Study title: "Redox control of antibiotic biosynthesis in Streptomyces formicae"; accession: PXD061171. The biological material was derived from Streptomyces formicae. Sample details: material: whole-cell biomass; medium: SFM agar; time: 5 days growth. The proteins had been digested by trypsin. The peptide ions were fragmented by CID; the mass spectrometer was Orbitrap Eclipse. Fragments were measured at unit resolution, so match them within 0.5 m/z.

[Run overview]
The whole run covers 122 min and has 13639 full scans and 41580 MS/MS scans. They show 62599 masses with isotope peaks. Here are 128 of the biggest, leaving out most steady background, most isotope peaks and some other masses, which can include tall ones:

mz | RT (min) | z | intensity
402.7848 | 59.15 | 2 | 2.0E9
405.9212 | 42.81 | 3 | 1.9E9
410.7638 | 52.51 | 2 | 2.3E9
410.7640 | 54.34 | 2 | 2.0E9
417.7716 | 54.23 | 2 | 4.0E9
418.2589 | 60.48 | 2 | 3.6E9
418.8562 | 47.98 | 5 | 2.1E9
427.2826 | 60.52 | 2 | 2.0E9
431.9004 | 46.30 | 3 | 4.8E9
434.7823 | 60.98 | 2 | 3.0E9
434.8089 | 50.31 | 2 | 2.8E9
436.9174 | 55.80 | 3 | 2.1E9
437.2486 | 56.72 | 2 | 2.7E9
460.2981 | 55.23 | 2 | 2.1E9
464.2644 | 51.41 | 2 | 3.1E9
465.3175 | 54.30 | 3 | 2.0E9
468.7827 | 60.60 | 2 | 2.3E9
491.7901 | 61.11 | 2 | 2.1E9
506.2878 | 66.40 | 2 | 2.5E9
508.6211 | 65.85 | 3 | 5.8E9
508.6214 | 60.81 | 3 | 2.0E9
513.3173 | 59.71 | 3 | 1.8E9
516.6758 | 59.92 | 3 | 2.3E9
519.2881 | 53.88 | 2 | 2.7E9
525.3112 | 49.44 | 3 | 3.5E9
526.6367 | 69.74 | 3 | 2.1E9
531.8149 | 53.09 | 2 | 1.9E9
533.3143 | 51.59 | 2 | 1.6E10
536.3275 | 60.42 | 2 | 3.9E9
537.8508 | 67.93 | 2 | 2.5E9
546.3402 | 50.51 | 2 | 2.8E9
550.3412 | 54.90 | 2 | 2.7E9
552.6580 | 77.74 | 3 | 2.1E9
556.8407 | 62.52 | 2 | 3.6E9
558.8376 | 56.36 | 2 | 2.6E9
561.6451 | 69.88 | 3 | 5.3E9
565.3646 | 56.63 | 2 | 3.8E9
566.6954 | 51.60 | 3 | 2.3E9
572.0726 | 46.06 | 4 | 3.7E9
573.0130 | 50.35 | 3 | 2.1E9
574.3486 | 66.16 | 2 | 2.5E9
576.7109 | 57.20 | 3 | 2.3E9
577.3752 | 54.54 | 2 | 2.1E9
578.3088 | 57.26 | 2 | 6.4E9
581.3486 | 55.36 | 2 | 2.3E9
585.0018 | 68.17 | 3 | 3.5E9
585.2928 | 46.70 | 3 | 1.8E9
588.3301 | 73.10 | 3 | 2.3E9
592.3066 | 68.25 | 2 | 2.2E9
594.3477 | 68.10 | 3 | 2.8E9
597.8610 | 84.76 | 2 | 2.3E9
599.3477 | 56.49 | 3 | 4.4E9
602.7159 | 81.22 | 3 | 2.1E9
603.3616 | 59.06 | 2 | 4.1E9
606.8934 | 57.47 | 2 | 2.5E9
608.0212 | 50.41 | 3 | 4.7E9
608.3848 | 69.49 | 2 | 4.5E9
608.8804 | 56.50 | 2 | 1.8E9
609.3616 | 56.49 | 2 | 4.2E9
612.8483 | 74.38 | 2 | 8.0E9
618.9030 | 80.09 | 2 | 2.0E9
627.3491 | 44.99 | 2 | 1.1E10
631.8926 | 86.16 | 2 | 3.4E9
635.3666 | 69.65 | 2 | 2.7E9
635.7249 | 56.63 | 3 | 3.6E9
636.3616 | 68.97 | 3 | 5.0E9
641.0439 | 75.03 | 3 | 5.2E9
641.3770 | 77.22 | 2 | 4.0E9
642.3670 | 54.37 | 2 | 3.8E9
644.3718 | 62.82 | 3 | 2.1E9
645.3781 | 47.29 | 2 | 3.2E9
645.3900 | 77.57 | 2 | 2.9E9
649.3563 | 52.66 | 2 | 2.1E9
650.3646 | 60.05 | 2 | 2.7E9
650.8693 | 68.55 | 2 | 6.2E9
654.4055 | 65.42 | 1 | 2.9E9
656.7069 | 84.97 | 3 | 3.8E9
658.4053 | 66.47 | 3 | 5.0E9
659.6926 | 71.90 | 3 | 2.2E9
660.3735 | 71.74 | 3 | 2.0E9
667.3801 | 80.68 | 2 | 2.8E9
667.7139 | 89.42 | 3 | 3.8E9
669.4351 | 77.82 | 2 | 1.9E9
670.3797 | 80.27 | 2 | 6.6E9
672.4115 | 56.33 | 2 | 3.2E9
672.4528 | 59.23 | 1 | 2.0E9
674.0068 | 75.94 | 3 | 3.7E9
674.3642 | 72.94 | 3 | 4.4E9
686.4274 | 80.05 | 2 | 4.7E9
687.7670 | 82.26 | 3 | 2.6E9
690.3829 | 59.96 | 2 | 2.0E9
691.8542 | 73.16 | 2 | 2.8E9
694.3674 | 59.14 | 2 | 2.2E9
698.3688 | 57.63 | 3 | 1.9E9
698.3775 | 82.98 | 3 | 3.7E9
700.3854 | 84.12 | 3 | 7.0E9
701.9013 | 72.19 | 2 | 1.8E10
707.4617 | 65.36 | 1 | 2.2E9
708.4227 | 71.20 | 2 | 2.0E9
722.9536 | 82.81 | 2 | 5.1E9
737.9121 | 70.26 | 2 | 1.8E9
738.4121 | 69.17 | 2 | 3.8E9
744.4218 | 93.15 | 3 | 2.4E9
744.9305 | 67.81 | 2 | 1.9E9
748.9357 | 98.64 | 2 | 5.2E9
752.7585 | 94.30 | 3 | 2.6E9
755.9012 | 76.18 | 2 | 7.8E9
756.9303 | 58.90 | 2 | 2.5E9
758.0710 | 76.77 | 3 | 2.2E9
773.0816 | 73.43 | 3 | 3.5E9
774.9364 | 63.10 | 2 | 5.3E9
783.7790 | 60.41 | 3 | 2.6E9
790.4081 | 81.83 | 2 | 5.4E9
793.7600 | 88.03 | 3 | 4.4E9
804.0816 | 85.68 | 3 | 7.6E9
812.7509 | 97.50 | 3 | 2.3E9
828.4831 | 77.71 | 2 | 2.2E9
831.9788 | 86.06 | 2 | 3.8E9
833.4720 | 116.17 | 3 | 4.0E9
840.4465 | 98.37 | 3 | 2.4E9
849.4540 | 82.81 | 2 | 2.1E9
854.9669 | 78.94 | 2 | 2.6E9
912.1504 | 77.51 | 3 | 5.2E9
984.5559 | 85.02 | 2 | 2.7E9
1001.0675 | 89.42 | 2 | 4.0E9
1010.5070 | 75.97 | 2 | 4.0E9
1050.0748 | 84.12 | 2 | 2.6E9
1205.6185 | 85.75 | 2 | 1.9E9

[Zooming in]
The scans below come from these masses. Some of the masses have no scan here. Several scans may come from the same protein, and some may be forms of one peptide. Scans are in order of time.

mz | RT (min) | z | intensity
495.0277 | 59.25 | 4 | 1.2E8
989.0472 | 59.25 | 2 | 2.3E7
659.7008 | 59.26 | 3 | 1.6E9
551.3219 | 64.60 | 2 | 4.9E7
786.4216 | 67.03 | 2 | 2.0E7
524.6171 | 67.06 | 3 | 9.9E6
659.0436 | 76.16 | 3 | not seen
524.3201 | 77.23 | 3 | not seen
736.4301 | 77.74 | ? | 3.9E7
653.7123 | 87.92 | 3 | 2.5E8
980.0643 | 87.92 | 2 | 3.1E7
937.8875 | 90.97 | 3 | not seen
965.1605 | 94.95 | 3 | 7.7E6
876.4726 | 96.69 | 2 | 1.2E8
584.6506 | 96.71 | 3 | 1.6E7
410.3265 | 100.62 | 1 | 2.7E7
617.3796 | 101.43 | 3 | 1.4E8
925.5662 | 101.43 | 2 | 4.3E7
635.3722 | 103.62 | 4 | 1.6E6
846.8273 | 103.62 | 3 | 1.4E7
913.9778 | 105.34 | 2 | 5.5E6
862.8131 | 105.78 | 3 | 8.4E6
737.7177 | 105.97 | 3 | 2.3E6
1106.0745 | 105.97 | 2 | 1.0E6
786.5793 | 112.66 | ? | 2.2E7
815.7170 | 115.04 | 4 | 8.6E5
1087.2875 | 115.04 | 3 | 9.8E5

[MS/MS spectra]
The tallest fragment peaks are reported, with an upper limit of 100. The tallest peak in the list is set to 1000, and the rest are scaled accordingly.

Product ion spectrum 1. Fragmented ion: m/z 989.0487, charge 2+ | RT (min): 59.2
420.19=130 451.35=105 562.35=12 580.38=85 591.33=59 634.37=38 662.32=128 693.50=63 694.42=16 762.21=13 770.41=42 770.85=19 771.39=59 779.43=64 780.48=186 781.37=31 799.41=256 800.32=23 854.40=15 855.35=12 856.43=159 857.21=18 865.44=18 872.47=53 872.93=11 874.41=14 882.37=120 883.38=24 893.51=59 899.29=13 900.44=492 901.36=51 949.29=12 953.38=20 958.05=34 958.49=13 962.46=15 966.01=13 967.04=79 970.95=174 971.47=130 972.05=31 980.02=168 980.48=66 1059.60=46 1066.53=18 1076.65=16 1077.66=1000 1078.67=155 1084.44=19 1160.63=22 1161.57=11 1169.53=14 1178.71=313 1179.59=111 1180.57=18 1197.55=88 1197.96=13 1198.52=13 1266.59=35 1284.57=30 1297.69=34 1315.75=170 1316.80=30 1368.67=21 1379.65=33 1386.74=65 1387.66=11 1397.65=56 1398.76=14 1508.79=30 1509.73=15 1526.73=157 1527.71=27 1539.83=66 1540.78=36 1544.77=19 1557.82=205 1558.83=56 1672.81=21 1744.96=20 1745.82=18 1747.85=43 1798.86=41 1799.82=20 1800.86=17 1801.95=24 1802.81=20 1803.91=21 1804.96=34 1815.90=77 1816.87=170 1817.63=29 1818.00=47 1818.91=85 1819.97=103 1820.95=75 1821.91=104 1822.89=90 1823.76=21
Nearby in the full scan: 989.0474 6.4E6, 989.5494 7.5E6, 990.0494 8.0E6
Fragment matches:
y1 +K[TMTpro] 451.35
y2 +E 580.38
y3 +L 693.50
y4 +S 780.48
y5 +L 893.51
y7 +PS 1077.66
y8 +T 1178.71
y9 +H 1315.75
y10 +A 1386.74
y12 +GN 1557.82
y12++ 779.43
b1 +[TMTpro]-D 420.19
b3 +GN 591.33
b4 +A 662.32
b5 +H 799.41
b6 +T 900.44
b9 +PSL 1197.55
b10 +S 1284.57
b11 +L 1397.65
b12 +E 1526.73
y7-H2O 1059.60
y8-H2O 1160.63
y9-H2O 1297.69
y12-H2O 1539.83
b6-H2O 882.37
b8-H2O 1066.53
b10-H2O 1266.59
b11-H2O 1379.65
b12-H2O 1508.79
a4 634.37
a5 771.39
a6 872.47
p-H2O++ 980.02
y3 M+1 694.42
b5 M+1 800.32
b6 M+1 901.36
y7 M+1 1078.67
y9 M+1 1316.80
y10 M+1 1387.66
b11 M+1 1398.76
b12 M+1 1527.71
y12 M+1 1558.83
Best candidate: [TMTpro]-DGNAHTPSLSLEK[TMTpro]
Assignment confidence: 99%
Close rivals: none close
Source protein: Iron(III) dicitrate transport system, periplasmic iron-binding protein FecB (KY5_3421, A0A291Q9R6)

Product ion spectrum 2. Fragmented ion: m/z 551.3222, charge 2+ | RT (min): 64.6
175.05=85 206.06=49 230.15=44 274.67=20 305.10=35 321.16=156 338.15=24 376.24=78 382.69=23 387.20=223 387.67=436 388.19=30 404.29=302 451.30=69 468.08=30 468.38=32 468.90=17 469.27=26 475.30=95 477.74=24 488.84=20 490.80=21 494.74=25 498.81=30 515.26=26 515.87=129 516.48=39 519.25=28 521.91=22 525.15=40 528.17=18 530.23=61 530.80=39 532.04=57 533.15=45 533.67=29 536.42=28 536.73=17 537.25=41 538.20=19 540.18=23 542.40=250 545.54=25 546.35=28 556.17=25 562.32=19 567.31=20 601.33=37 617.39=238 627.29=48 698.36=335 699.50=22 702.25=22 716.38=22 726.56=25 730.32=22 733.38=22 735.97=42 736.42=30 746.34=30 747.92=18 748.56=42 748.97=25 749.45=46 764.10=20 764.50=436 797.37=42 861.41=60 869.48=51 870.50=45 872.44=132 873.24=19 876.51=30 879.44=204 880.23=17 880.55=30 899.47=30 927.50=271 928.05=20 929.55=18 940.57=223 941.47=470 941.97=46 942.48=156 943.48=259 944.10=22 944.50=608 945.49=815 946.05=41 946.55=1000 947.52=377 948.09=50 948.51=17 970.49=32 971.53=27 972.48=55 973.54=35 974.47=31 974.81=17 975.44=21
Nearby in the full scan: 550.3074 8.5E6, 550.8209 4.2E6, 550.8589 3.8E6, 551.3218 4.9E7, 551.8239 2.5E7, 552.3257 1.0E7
Fragment matches:
y1 +R 175.05
y2 +Y 338.15
y5 +AAF 627.29
y6 +A 698.36
b1 +[TMTpro]-V 404.29
b2 +A 475.30
b3 +A 546.35
b4 +A 617.39
b5 +F 764.50
b6 +Y 927.50
y2-NH3 321.16
a1 376.24
p-H2O++ 542.40
y6 M+1 699.50
Best candidate: [TMTpro]-VAAAFYR
Assignment confidence: 95%
Close rivals: none close
Source protein: Alpha-N-acetylglucosaminidase (KY5_6565c, A0A291QJF1)

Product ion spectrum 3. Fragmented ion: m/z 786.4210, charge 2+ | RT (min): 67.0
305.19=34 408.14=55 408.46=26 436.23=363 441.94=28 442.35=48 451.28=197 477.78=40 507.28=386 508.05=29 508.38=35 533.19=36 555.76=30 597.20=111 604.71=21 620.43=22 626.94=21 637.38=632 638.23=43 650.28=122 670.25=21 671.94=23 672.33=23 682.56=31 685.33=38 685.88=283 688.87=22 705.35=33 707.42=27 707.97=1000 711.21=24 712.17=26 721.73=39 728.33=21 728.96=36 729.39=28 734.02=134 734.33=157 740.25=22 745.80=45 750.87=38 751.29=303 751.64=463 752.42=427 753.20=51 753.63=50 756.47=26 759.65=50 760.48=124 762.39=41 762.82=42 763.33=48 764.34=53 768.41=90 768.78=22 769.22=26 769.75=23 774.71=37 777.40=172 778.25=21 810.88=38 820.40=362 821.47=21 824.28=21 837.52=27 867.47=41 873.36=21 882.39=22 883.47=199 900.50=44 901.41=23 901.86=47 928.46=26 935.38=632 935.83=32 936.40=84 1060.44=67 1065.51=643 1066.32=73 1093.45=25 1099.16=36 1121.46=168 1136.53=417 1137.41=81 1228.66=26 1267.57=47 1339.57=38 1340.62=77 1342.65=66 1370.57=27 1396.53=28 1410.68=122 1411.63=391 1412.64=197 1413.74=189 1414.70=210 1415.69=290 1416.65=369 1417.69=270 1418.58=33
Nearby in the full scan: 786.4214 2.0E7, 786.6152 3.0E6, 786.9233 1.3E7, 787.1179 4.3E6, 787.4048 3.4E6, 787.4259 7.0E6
Fragment matches:
y1 +K[TMTpro] 451.28
y2 +W 637.38
y3 +D 752.42
y4 +D 867.47
y6 +PT 1065.51
y7 +A 1136.53
b1 +[TMTpro]-M 436.23
b2 +A 507.28
b4 +PT 705.35
b5 +D 820.40
b6 +D 935.38
b7 +W 1121.46
y2-NH3 620.43
y3-H2O 734.33
a1 408.14
a7 1093.45
p-H2O++ 777.40
y2 M+1 638.23
b5 M+1 821.47
y6 M+1 1066.32
y7 M+1 1137.41
Best candidate: [TMTpro]-MAPTDDWK[TMTpro]
Assignment confidence: 99%
Close rivals: none close
Source protein: Iron(III) dicitrate transport system, periplasmic iron-binding protein FecB (KY5_3421, A0A291Q9R6)

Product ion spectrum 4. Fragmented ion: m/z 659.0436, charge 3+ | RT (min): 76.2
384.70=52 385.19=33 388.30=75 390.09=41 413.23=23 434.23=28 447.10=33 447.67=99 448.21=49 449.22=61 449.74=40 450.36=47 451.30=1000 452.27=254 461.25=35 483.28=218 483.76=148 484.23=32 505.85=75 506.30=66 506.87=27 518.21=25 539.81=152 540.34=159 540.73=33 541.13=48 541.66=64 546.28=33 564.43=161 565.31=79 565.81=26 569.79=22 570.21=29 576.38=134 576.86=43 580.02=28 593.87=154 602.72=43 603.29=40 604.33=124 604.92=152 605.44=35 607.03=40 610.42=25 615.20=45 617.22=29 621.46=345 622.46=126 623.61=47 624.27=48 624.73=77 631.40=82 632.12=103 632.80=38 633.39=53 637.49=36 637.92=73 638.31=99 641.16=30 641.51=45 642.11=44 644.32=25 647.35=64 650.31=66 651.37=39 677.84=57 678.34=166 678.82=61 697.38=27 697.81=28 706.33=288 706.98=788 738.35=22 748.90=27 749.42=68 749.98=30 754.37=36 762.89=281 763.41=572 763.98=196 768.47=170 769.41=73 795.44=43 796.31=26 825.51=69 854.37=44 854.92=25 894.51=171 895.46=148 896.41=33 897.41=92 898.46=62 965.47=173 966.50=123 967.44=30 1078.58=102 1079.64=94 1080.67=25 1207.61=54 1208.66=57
Fragment matches:
y1 +K[TMTpro] 451.30
y2 +L 564.43
y3 +G 621.46
y4 +M[Oxidation] 768.47
y5 +E 897.41
y6++ +L 505.85
b4 738.35
b5 +G 795.44
b6 +V 894.51
b6++ 447.67
b7 +A 965.47
b7++ 483.28
b8 +L 1078.58
b8++ 539.81
b9 +E 1207.61
b10++ +M[Oxidation] 678.34
b11++ +G 706.33
b3-H2O 633.39
b9++ or y3-NH3 604.33
b12++ or y12-H2O++ 762.89
y1 M+1 452.27
y2 M+1 565.31
y3 M+1 622.46
y4 M+1 769.41
b5 M+1 796.31
y5 M+1 898.46
b7 M+1 966.50
Best candidate: [TMTpro]-QFASGVALEM[Oxidation]GLK[TMTpro]
Assignment confidence: 99%
Close rivals: none close
Source protein: Iron(III) dicitrate transport system, periplasmic iron-binding protein FecB (KY5_3421, A0A291Q9R6)

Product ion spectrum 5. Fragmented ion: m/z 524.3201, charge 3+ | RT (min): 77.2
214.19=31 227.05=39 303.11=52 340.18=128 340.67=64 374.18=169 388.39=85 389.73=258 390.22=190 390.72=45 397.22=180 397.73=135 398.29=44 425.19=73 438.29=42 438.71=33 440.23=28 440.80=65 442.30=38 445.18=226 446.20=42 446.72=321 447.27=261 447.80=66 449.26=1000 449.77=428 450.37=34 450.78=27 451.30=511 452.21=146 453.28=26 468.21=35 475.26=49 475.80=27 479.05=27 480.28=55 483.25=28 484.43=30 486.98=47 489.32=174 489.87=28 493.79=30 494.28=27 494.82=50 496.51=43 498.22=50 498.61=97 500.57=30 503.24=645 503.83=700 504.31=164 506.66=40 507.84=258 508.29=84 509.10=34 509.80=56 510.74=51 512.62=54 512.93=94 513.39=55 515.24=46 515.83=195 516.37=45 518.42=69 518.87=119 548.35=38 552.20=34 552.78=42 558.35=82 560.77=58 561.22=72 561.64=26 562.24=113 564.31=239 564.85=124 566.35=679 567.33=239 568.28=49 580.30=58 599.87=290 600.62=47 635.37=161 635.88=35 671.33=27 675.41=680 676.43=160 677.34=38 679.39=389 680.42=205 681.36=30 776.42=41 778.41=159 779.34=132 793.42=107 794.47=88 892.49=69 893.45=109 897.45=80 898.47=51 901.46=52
Fragment matches:
y1 +K[TMTpro] 451.30
y2 +D 566.35
y4 +NL 793.42
y4++ 397.22
b2 +[TMTpro]-FQ 580.30
b4 +VV 778.41
b4++ 389.73
b6++ +NL 503.24
b2-H2O 562.24
y3++ or b3++ 340.18
y5++ or b5++ 446.72
y3 or b3 679.39
y2 M+1 567.33
Best candidate: [TMTpro]-FQVVNLDK[TMTpro]
Assignment confidence: 99%
Close rivals: none close
Source protein: Large ribosomal subunit protein uL15 (rplO, A0A291QDY6)

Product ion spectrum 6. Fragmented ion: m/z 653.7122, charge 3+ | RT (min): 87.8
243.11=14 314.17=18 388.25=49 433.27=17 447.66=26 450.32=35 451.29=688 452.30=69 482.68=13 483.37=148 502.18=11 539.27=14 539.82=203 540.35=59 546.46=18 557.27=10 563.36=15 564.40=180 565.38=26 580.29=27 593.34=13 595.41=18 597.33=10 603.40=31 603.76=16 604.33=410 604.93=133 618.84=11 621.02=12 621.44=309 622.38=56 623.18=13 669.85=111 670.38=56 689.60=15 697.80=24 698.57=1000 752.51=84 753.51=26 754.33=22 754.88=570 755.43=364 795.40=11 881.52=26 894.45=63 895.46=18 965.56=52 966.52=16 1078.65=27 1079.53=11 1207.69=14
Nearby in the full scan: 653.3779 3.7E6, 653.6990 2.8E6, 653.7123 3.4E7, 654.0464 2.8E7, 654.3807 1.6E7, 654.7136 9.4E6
Against scan 4, this peptide measures about 15.99 Da lighter. Recurring here: scan 4's b7, b7++, b8, b8++, b9, y1, y2 and y3. Shifted by that mass, divided by the ion's charge: that scan's b10++ to 669.85, b11++ to 698.57, y4 to 752.51, y5 to 881.52.
Fragment matches:
y1 +K[TMTpro] 451.29
y2 +L 564.40
y3 +G 621.44
y4 +M 752.51
y5 +E 881.52
b2 +[TMTpro]-QF 580.29
b6 894.45
b6++ 447.66
b7 +A 965.56
b7++ 483.37
b8 +L 1078.65
b8++ 539.82
b9 +E 1207.69
b9++ 604.33
b10++ +M 669.85
b11++ +G 698.57
b12++ +L 754.88
y3-H2O 603.40
y1 M+1 452.30
y2 M+1 565.38
y3 M+1 622.38
y4 M+1 753.51
b6 M+1 895.46
b7 M+1 966.52
b8 M+1 1079.53
Best candidate: [TMTpro]-QFASGVALEMGLK[TMTpro]
Assignment confidence: 99%
Close rivals: none close
Source protein: Iron(III) dicitrate transport system, periplasmic iron-binding protein FecB (KY5_3421, A0A291Q9R6)

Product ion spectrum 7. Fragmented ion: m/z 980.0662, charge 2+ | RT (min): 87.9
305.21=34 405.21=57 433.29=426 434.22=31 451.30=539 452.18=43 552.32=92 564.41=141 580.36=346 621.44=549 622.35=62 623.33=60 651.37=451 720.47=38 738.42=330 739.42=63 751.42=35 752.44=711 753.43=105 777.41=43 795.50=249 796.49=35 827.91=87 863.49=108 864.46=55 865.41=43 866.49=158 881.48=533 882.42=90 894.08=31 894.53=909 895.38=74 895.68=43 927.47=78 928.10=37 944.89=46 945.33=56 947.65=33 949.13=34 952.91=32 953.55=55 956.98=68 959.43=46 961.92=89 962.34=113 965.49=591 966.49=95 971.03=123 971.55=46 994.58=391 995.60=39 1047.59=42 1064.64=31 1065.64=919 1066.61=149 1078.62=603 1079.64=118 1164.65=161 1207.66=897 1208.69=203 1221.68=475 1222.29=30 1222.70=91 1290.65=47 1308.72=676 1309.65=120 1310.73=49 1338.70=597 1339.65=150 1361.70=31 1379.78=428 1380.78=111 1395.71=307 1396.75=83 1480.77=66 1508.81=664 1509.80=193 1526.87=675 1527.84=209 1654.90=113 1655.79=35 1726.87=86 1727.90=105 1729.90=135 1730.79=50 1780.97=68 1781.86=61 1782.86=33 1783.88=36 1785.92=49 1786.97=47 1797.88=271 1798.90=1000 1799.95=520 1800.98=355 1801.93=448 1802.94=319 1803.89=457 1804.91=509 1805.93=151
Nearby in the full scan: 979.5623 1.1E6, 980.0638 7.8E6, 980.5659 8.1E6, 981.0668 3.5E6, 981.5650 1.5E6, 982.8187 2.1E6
Same neutral mass as scan 6, at another charge and at about the same time. Recurring here: scan 6's b7, b8, b9, y1, y2, y3, y4 and y5.
Fragment matches:
y1 +K[TMTpro] 451.30
y2 +L 564.41
y3 +G 621.44
y4 +M 752.44
y5 +E 881.48
y6 +L 994.58
y7 +A 1065.64
y8 +V 1164.65
y9 +G 1221.68
y10 +S 1308.72
y11 +A 1379.78
y12 +F 1526.87
b1 +[TMTpro]-Q 433.29
b2 +F 580.36
b3 +A 651.37
b4 +S 738.42
b5 +G 795.50
b6 +V 894.53
b7 +A 965.49
b8 +L 1078.62
b9 +E 1207.66
b10 +M 1338.70
b11 +G 1395.71
b12 +L 1508.81
y5-H2O 863.49
y7-H2O 1047.59
y10-H2O 1290.65
y11-H2O 1361.70
b4-H2O 720.47
b5-H2O 777.41
b7-H2O 947.65
a1 405.21
a2 552.32
a6 866.49
a12 1480.77
p-H2O++ 971.03
y1 M+1 452.18
y3 M+1 622.35
b4 M+1 739.42
y4 M+1 753.43
b5 M+1 796.49
y5 M+1 882.42
b6 M+1 895.38
b7 M+1 966.49
y6 M+1 995.60
y7 M+1 1066.61
b8 M+1 1079.64
b9 M+1 1208.69
y10 M+1 1309.65
b10 M+1 1339.65
y11 M+1 1380.78
b11 M+1 1396.75
y12 M+1 1527.84
Best candidate: [TMTpro]-QFASGVALEMGLK[TMTpro]
Assignment confidence: 99%
Close rivals: none close
Source protein: Iron(III) dicitrate transport system, periplasmic iron-binding protein FecB (KY5_3421, A0A291Q9R6)

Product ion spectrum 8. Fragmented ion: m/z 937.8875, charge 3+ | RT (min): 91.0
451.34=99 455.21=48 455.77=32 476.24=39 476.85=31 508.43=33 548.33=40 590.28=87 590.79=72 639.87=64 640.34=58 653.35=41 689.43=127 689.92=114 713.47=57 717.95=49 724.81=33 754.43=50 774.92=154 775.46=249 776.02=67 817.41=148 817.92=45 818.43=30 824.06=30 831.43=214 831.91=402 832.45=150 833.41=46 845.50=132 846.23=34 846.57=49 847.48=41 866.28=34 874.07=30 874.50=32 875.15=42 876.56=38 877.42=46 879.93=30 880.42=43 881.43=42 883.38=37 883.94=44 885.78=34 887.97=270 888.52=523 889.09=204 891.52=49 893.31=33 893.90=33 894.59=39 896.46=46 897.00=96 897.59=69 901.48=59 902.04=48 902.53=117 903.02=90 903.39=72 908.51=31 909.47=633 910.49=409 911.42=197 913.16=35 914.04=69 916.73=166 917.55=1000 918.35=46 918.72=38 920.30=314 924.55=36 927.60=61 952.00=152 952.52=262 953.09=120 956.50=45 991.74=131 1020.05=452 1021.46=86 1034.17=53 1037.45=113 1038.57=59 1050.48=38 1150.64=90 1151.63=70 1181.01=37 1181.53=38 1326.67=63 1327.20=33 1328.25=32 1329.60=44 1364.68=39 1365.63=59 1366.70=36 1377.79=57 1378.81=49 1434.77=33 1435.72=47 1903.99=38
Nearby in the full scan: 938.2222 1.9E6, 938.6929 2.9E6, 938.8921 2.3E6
Fragment matches:
y1 +K[TMTpro] 451.34
y3 +M[Oxidation]D 713.47
y5 +PV 909.47
y6 +Q 1037.45
y7 +L 1150.64
y12++ 817.41
y13++ +D 874.50
b5++ 590.28
b9++ 775.46
b10++ +L 831.91
b11++ +L 888.52
b12++ +Q 952.52
y2-H2O 548.33
y5-H2O 891.52
b13-H2O++ 991.74
y9++ or b7++ 689.43
y5 M+1 910.49
y6 M+1 1038.57
y7 M+1 1151.63
Best candidate: [TMTpro]-VK[TMTpro]DIDVVGNLLQPVM[Oxidation]DK[TMTpro]
Assignment confidence: 99%
Close rivals: none close
Source protein: Iron(III) dicitrate transport system, periplasmic iron-binding protein FecB (KY5_3421, A0A291Q9R6)

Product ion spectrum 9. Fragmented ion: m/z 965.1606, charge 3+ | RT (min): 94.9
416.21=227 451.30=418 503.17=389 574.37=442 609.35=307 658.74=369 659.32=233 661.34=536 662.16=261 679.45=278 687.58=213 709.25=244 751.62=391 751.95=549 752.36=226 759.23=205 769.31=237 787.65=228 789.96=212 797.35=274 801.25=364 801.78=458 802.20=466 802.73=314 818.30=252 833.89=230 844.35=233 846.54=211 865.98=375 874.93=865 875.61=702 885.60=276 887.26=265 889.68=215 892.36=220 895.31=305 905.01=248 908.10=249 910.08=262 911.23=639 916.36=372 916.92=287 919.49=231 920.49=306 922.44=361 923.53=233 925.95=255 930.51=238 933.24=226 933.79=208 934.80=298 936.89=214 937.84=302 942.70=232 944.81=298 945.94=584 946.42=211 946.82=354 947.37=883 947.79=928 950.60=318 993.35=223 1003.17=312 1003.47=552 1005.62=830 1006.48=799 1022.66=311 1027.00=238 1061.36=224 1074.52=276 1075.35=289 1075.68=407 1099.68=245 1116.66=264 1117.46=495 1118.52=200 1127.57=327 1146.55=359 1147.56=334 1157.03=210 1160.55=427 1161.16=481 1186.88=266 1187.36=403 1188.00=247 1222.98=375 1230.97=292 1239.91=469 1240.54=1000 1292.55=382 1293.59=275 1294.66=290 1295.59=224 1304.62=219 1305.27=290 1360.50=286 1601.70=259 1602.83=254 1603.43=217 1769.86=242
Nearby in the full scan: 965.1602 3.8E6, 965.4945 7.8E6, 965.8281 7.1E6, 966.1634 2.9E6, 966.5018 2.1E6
Fragment matches:
y4 416.21
y5 +S 503.17
y6 +A 574.37
y7 +S 661.34
y9 +DL 889.68
y10 +N 1003.47
y11 +A 1074.52
y13 +FA 1292.55
y19++ 944.81
b3 +[TMTpro]-QLL 659.32
b6 +DAC[Carbamidomethyl] 1005.62
b12 1601.70
b12++ 801.78
b13++ +F 874.93
b15++ +AA 945.94
b16++ +N 1003.17
b18++ +DL 1117.46
b19++ +S 1160.55
b21++ +AS 1239.91
b24++ +GAL 1360.50
b13-H2O++ 865.98
b23-H2O++ 1294.66
y7 M+1 662.16
y13 M+1 1293.59
b12 M+1 1602.83
Best candidate: [TMTpro]-QLLDAC[Carbamidomethyl]PDVDAVFAANDLSASGALR
Assignment confidence: 90%
Close rivals: none close
Source protein: Transcriptional regulator AglR, LacI family (KY5_7067, A0A291QKV8)

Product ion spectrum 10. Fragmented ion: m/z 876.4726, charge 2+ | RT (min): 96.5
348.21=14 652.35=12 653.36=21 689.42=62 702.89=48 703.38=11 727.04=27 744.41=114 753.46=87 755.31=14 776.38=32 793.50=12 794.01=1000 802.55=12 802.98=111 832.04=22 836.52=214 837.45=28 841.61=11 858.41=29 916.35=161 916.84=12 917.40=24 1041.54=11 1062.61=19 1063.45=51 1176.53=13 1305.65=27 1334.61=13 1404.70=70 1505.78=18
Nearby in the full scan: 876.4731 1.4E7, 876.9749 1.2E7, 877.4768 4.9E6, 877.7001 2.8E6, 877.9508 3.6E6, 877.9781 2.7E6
Fragment matches:
y3 +TVE 348.21
y9 916.35
y10 +F 1063.45
b4 689.42
b5 +F 836.52
b7 +PE 1062.61
b10 +GGE 1305.65
b11 +V 1404.70
b12 +T 1505.78
b5 M+1 837.45
Best candidate: [TMTpro]-LSALFPEGGEVTVE
Assignment confidence: 99%
Close rivals: none close
Source protein: Large ribosomal subunit protein uL15 (rplO, A0A291QDY6)

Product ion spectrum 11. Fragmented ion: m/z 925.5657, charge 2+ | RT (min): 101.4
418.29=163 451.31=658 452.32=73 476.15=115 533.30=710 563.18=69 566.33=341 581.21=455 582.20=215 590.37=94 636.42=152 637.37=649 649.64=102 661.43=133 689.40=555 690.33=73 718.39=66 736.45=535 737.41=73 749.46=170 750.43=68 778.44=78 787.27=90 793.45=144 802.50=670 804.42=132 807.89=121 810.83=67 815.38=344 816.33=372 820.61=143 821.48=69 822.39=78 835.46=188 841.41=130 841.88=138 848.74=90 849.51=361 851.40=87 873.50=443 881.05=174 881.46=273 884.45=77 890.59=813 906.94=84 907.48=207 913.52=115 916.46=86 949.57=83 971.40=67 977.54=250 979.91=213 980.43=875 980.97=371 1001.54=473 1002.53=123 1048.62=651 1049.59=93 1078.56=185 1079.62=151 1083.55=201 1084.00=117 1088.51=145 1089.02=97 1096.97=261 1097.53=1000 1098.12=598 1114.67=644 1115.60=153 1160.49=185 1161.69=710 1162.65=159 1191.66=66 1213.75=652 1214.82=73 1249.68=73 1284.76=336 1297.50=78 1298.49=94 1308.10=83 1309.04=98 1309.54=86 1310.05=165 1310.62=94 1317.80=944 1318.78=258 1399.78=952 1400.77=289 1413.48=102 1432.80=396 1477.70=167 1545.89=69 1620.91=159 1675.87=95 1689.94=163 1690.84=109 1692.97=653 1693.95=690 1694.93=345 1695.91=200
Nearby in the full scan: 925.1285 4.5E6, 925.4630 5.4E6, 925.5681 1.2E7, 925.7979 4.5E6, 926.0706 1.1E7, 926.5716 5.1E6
Fragment matches:
y1 +K[TMTpro] 451.31
y2 +D 566.33
y3 +A 637.37
y4 +V 736.45
y5 +I 849.51
y6 +Q 977.54
y7 +A 1048.62
y8 +I 1161.69
y8++ 581.21
y10 +GV 1317.80
y11 +D 1432.80
b1 +[TMTpro]-L 418.29
b2 +D 533.30
b3 +G 590.37
b4 +V 689.40
b5 +I 802.50
b6 +A 873.50
b7 +Q 1001.54
b8 +I 1114.67
b9 +V 1213.75
b10 +A 1284.76
b11 +D 1399.78
y4-H2O 718.39
a4 661.43
p-H2O++ 916.46
y1 M+1 452.32
b4 M+1 690.33
y4 M+1 737.41
b7 M+1 1002.53
y7 M+1 1049.59
b8 M+1 1115.60
y8 M+1 1162.65
b9 M+1 1214.82
y10 M+1 1318.78
b11 M+1 1400.77
Best candidate: [TMTpro]-LDGVIAQIVADK[TMTpro]
Assignment confidence: 99%
Close rivals: none close
Source protein: Polymerase nucleotidyl transferase domain-containing protein (KY5_4163, A0A291QBU9)

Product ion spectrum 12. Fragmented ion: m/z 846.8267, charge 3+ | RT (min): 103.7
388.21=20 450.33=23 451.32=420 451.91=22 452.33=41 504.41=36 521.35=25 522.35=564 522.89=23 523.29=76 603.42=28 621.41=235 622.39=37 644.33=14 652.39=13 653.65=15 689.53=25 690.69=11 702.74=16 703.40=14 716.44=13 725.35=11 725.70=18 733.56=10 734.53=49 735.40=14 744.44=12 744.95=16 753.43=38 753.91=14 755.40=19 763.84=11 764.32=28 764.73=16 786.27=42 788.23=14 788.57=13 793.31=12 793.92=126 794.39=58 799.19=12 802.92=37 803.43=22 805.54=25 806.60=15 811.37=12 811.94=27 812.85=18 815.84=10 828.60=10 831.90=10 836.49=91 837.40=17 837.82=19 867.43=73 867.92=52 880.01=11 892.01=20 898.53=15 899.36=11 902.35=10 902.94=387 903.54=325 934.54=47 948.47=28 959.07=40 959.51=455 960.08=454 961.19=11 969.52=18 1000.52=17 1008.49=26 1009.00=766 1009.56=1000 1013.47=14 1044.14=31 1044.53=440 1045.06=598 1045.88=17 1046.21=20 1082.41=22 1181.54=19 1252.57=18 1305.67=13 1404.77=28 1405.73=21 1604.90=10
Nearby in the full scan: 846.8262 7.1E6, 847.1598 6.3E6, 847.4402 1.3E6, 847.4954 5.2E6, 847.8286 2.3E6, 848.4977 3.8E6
Relative to scan 10, the neutral mass is about 786.53 Da heavier. The peaks in common include that scan's b4, b5 and b11.
Fragment matches:
y1 +K[TMTpro] 451.32
y2 +A 522.35
y3 +V 621.41
y4 +L 734.53
y5 +A 805.54
y6 +E 934.54
b4 689.53
b5 +F 836.49
b11 1404.77
b12++ +T 753.43
b13 +V 1604.90
b13++ 802.92
b14++ +E 867.43
b15++ +A 902.94
b16++ +L 959.51
b17++ +V 1009.56
b18++ +A 1045.06
y2-H2O 504.41
y3-H2O 603.42
b13-H2O++ 793.92
y3 M+1 622.39
b4 M+1 690.69
y4 M+1 735.40
y5 M+1 806.60
b5 M+1 837.40
b11 M+1 1405.73
Best candidate: [TMTpro]-LSALFPEGGEVTVEALVAK[TMTpro]
Assignment confidence: 99%
Close rivals: none close
Source protein: Large ribosomal subunit protein uL15 (rplO, A0A291QDY6)

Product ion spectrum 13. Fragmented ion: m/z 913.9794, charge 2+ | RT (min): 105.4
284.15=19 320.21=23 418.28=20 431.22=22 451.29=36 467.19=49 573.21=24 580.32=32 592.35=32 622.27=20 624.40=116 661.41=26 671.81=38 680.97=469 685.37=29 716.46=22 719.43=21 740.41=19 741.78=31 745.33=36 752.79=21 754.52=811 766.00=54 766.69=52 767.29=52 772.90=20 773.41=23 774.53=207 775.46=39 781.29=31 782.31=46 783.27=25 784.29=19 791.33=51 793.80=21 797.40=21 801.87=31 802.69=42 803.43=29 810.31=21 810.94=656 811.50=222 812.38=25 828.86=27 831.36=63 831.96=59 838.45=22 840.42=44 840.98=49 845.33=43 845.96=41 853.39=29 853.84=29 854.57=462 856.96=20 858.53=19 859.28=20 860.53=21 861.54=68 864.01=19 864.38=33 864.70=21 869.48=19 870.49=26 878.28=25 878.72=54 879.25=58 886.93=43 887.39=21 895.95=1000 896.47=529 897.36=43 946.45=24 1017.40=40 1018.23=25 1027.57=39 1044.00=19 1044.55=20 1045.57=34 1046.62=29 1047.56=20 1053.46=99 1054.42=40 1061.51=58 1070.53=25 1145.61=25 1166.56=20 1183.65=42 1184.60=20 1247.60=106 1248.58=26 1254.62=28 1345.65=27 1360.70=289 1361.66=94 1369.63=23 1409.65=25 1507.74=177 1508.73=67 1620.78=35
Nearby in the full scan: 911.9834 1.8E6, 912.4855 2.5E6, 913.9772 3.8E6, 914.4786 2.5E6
Fragment matches:
y3 +LST 320.21
y4 +F 467.19
y5 +L 580.32
y9 1053.46
y10 +I 1166.56
y12 +NE 1409.65
b1 +[TMTpro]-I 418.28
b3 +NE 661.41
b4 +I 774.53
b6 +DG 946.45
b7 +D 1061.51
b8 +W 1247.60
b9 +L 1360.70
b10 +F 1507.74
b11 +L 1620.78
b7-NH3 1044.55
a5 861.54
b4 M+1 775.46
y9 M+1 1054.42
b8 M+1 1248.58
b9 M+1 1361.66
b10 M+1 1508.73
Best candidate: [TMTpro]-INEIDGDWLFLST
Assignment confidence: 90%
Close rivals: none close
Source protein: Iron(III) dicitrate transport system, periplasmic iron-binding protein FecB (KY5_3421, A0A291Q9R6)

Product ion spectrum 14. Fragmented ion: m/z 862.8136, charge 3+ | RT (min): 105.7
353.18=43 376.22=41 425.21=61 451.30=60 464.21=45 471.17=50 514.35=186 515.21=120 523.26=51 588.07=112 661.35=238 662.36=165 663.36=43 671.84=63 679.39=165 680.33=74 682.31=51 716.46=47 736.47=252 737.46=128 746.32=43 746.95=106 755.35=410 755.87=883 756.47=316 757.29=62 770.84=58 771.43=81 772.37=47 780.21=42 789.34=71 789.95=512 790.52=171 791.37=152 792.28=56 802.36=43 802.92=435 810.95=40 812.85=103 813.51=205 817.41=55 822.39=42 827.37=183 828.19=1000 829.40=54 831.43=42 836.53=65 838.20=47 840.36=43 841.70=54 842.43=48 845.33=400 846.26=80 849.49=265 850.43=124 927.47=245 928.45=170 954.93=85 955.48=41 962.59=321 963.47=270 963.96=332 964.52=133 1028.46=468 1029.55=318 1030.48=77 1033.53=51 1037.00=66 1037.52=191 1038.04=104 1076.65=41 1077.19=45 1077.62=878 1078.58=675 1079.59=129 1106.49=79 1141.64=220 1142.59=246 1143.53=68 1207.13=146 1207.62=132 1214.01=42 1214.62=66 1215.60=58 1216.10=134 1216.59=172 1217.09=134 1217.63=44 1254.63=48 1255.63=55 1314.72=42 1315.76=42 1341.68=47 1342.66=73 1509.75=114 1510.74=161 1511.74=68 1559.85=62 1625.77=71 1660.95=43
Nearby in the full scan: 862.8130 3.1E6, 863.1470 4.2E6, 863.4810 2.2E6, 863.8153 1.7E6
Fragment matches:
y4 514.35
y5 +F 661.35
y6 +E 790.52
y7 +H 927.47
y7++ 464.21
y8 +T 1028.46
y9 +I 1141.64
y10 +L 1254.63
y11 +S 1341.68
y13 +PA 1509.75
y13++ 755.87
y14++ +D 812.85
b1 +[TMTpro]-A 376.22
b2 +F 523.26
b4 +GV 679.39
b5 +G 736.47
b6 +L 849.49
b7 +I 962.59
b8 +D 1077.62
b9++ +P 588.07
b16++ 963.96
b17++ +F 1037.52
b19++ +PL 1142.59
b20++ +E 1207.13
b6-H2O 831.43
b11-H2O 1314.72
b13-H2O++ or b13-NH3++ 771.43
b4 M+1 680.33
b5 M+1 737.46
b6 M+1 850.43
y7 M+1 928.45
y8 M+1 1029.55
b8 M+1 1078.58
Best candidate: [TMTpro]-AFGVGLIDPASLITHEFPLER
Assignment confidence: 99%
Close rivals: none close
Source protein: 2-deoxy-scyllo-inosamine dehydrogenase (KY5_6806c, A0A291QK23)

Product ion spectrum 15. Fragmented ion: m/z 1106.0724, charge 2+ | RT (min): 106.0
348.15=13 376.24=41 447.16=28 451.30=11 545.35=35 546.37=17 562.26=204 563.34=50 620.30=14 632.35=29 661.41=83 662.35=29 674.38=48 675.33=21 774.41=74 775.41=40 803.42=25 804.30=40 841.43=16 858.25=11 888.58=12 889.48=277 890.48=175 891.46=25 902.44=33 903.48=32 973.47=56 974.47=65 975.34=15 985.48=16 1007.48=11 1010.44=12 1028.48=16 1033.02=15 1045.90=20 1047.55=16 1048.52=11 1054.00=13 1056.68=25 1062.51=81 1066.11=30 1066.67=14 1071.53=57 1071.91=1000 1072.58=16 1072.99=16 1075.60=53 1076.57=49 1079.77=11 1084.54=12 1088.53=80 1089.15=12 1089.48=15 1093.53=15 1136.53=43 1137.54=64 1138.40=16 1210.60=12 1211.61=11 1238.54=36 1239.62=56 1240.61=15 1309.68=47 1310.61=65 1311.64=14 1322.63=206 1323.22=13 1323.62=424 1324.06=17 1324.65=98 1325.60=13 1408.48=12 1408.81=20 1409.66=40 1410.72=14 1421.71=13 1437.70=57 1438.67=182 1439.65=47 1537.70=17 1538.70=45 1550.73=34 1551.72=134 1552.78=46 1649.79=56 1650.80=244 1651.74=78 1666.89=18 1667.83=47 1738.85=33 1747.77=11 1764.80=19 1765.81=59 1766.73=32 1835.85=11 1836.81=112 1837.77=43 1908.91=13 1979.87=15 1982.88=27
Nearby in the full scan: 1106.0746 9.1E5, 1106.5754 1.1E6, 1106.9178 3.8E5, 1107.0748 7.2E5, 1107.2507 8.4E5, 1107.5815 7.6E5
Fragment matches:
y4 545.35
y5 +E 674.38
y6 +E 803.42
y7 +V 902.44
y8 +A 973.47
y9 +Y 1136.53
y10 +W 1322.63
y11 +D 1437.70
y12 +I 1550.73
y13 +V 1649.79
b1 +[TMTpro]-A 376.24
b2 +A 447.16
b3 +D 562.26
b4 +V 661.41
b5 +I 774.41
b6 +D 889.48
b7 +W 1075.60
b8 +Y 1238.54
b9 +A 1309.68
y4 M+1 546.37
b3 M+1 563.34
b4 M+1 662.35
y5 M+1 675.33
b5 M+1 775.41
b6 M+1 890.48
Best candidate: [TMTpro]-AADVIDWYAVEEAWIR
Assignment confidence: 99%
Close rivals: none close
Source protein: Alpha-N-acetylglucosaminidase (KY5_6565c, A0A291QJF1)

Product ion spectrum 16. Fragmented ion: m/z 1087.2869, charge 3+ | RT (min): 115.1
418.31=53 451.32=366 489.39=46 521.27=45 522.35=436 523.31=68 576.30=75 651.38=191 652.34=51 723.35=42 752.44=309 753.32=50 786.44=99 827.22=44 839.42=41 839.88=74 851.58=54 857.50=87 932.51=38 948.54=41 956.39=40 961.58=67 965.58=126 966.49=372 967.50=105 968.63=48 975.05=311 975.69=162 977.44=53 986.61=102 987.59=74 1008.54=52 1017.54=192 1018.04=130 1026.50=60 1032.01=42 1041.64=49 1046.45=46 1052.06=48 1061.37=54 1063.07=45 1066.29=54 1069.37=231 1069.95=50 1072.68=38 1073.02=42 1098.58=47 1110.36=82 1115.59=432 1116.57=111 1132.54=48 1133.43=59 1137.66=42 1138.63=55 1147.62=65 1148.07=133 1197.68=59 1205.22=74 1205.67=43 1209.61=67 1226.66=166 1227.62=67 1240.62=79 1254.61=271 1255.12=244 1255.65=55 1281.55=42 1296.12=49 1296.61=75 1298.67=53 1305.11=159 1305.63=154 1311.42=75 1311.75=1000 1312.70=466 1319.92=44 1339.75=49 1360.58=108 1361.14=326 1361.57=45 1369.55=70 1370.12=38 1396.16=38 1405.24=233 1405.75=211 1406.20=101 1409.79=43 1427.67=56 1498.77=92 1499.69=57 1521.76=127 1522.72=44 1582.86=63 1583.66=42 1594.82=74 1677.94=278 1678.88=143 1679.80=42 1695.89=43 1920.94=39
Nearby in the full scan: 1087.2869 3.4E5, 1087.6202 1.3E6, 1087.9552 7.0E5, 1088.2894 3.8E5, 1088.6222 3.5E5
Fragment matches:
y1 +K[TMTpro] 451.32
y2 +A 522.35
y3 +E 651.38
y4 +T 752.44
y5 +V 851.58
y6 +D 966.49
y8 +FL 1226.66
y9 +L 1339.75
y11 +GW 1582.86
y15++ 975.05
y17++ +PV 1073.02
y18++ +E 1137.66
b1 +[TMTpro]-L 418.31
b2 +A 489.39
b3 +S 576.30
b5 +PL 786.44
b6 +A 857.50
b7 +E 986.61
b8 +E 1115.59
b10 +PV 1311.75
b12 +PL 1521.76
b14 +GV 1677.94
b17++ +GWL 1017.54
b19++ +FL 1148.07
b20++ +D 1205.22
b21++ +V 1254.61
b22++ +T 1305.11
b24++ +EA 1405.24
y6-H2O 948.54
y8-NH3 1209.61
b17-H2O++ 1008.54
b19-H2O++ 1138.63
y2 M+1 523.31
y3 M+1 652.34
y4 M+1 753.32
y6 M+1 967.50
b7 M+1 987.59
b8 M+1 1116.57
y8 M+1 1227.62
b10 M+1 1312.70
b12 M+1 1522.72
y11 M+1 1583.66
b14 M+1 1678.88
Best candidate: [TMTpro]-LASPLAEEPVPLGVGWLFLDVTEAK[TMTpro]
Assignment confidence: 99%
Close rivals: none close
Source protein: PAS domain-containing protein (KY5_3563, A0A291QA57)

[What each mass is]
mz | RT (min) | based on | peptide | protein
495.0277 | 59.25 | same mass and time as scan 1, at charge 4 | [TMTpro]-DGNAHTPSLSLEK[TMTpro] | Iron(III) dicitrate transport system, periplasmic iron-binding protein FecB (A0A291Q9R6)
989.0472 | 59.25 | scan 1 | [TMTpro]-DGNAHTPSLSLEK[TMTpro] | Iron(III) dicitrate transport system, periplasmic iron-binding protein FecB (A0A291Q9R6)
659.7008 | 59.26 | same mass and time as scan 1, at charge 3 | [TMTpro]-DGNAHTPSLSLEK[TMTpro] | Iron(III) dicitrate transport system, periplasmic iron-binding protein FecB (A0A291Q9R6)
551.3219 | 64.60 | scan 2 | [TMTpro]-VAAAFYR | Alpha-N-acetylglucosaminidase (A0A291QJF1)
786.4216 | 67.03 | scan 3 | [TMTpro]-MAPTDDWK[TMTpro] | Iron(III) dicitrate transport system, periplasmic iron-binding protein FecB (A0A291Q9R6)
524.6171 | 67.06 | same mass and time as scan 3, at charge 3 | [TMTpro]-MAPTDDWK[TMTpro] | Iron(III) dicitrate transport system, periplasmic iron-binding protein FecB (A0A291Q9R6)
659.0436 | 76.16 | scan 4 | [TMTpro]-QFASGVALEM[Oxidation]GLK[TMTpro] | Iron(III) dicitrate transport system, periplasmic iron-binding protein FecB (A0A291Q9R6)
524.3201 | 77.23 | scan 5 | [TMTpro]-FQVVNLDK[TMTpro] | rplO
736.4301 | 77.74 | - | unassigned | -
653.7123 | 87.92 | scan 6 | [TMTpro]-QFASGVALEMGLK[TMTpro] | Iron(III) dicitrate transport system, periplasmic iron-binding protein FecB (A0A291Q9R6)
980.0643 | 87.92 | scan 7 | [TMTpro]-QFASGVALEMGLK[TMTpro] | Iron(III) dicitrate transport system, periplasmic iron-binding protein FecB (A0A291Q9R6)
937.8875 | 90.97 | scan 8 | [TMTpro]-VK[TMTpro]DIDVVGNLLQPVM[Oxidation]DK[TMTpro] | Iron(III) dicitrate transport system, periplasmic iron-binding protein FecB (A0A291Q9R6)
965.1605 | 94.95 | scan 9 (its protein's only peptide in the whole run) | [TMTpro]-QLLDAC[Carbamidomethyl]PDVDAVFAANDLSASGALR | Transcriptional regulator AglR, LacI family (A0A291QKV8) (rests on one peptide)
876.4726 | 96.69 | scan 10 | [TMTpro]-LSALFPEGGEVTVE | rplO
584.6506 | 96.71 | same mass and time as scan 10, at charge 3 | [TMTpro]-LSALFPEGGEVTVE | rplO
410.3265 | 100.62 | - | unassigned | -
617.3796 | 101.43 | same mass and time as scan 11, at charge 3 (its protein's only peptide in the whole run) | [TMTpro]-LDGVIAQIVADK[TMTpro] | Polymerase nucleotidyl transferase domain-containing protein (A0A291QBU9) (rests on one peptide)
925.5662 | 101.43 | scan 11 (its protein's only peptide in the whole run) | [TMTpro]-LDGVIAQIVADK[TMTpro] | Polymerase nucleotidyl transferase domain-containing protein (A0A291QBU9) (rests on one peptide)
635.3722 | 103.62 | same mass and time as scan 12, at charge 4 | [TMTpro]-LSALFPEGGEVTVEALVAK[TMTpro] | rplO
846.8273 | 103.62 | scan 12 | [TMTpro]-LSALFPEGGEVTVEALVAK[TMTpro] | rplO
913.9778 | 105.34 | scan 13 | [TMTpro]-INEIDGDWLFLST | Iron(III) dicitrate transport system, periplasmic iron-binding protein FecB (A0A291Q9R6)
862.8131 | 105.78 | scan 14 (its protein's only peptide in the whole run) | [TMTpro]-AFGVGLIDPASLITHEFPLER | 2-deoxy-scyllo-inosamine dehydrogenase (A0A291QK23) (rests on one peptide)
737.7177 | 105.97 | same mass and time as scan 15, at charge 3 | [TMTpro]-AADVIDWYAVEEAWIR | Alpha-N-acetylglucosaminidase (A0A291QJF1)
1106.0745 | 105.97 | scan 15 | [TMTpro]-AADVIDWYAVEEAWIR | Alpha-N-acetylglucosaminidase (A0A291QJF1)
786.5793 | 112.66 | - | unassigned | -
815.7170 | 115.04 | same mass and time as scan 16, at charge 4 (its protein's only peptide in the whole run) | [TMTpro]-LASPLAEEPVPLGVGWLFLDVTEAK[TMTpro] | PAS domain-containing protein (A0A291QA57) (rests on one peptide)
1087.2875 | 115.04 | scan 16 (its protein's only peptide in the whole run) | [TMTpro]-LASPLAEEPVPLGVGWLFLDVTEAK[TMTpro] | PAS domain-containing protein (A0A291QA57) (rests on one peptide)

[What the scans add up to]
- Scans 1, 3, 4, 6, 7, 8 and 13: 5 peptides of Iron(III) dicitrate transport system, periplasmic iron-binding protein FecB (KY5_3421, A0A291Q9R6). These scans cover residues 111-127, 161-168, 227-239 and 247-272 of its 331 residues.
- Scans 2 and 15: 2 peptides of Alpha-N-acetylglucosaminidase (KY5_6565c, A0A291QJF1). These scans cover residues 292-298 and 692-707 of its 735 residues.
- Scans 5, 10 and 12: 3 peptides of Large ribosomal subunit protein uL15 (rplO, A0A291QDY6). These scans cover residues 78-104 of its 151 residues.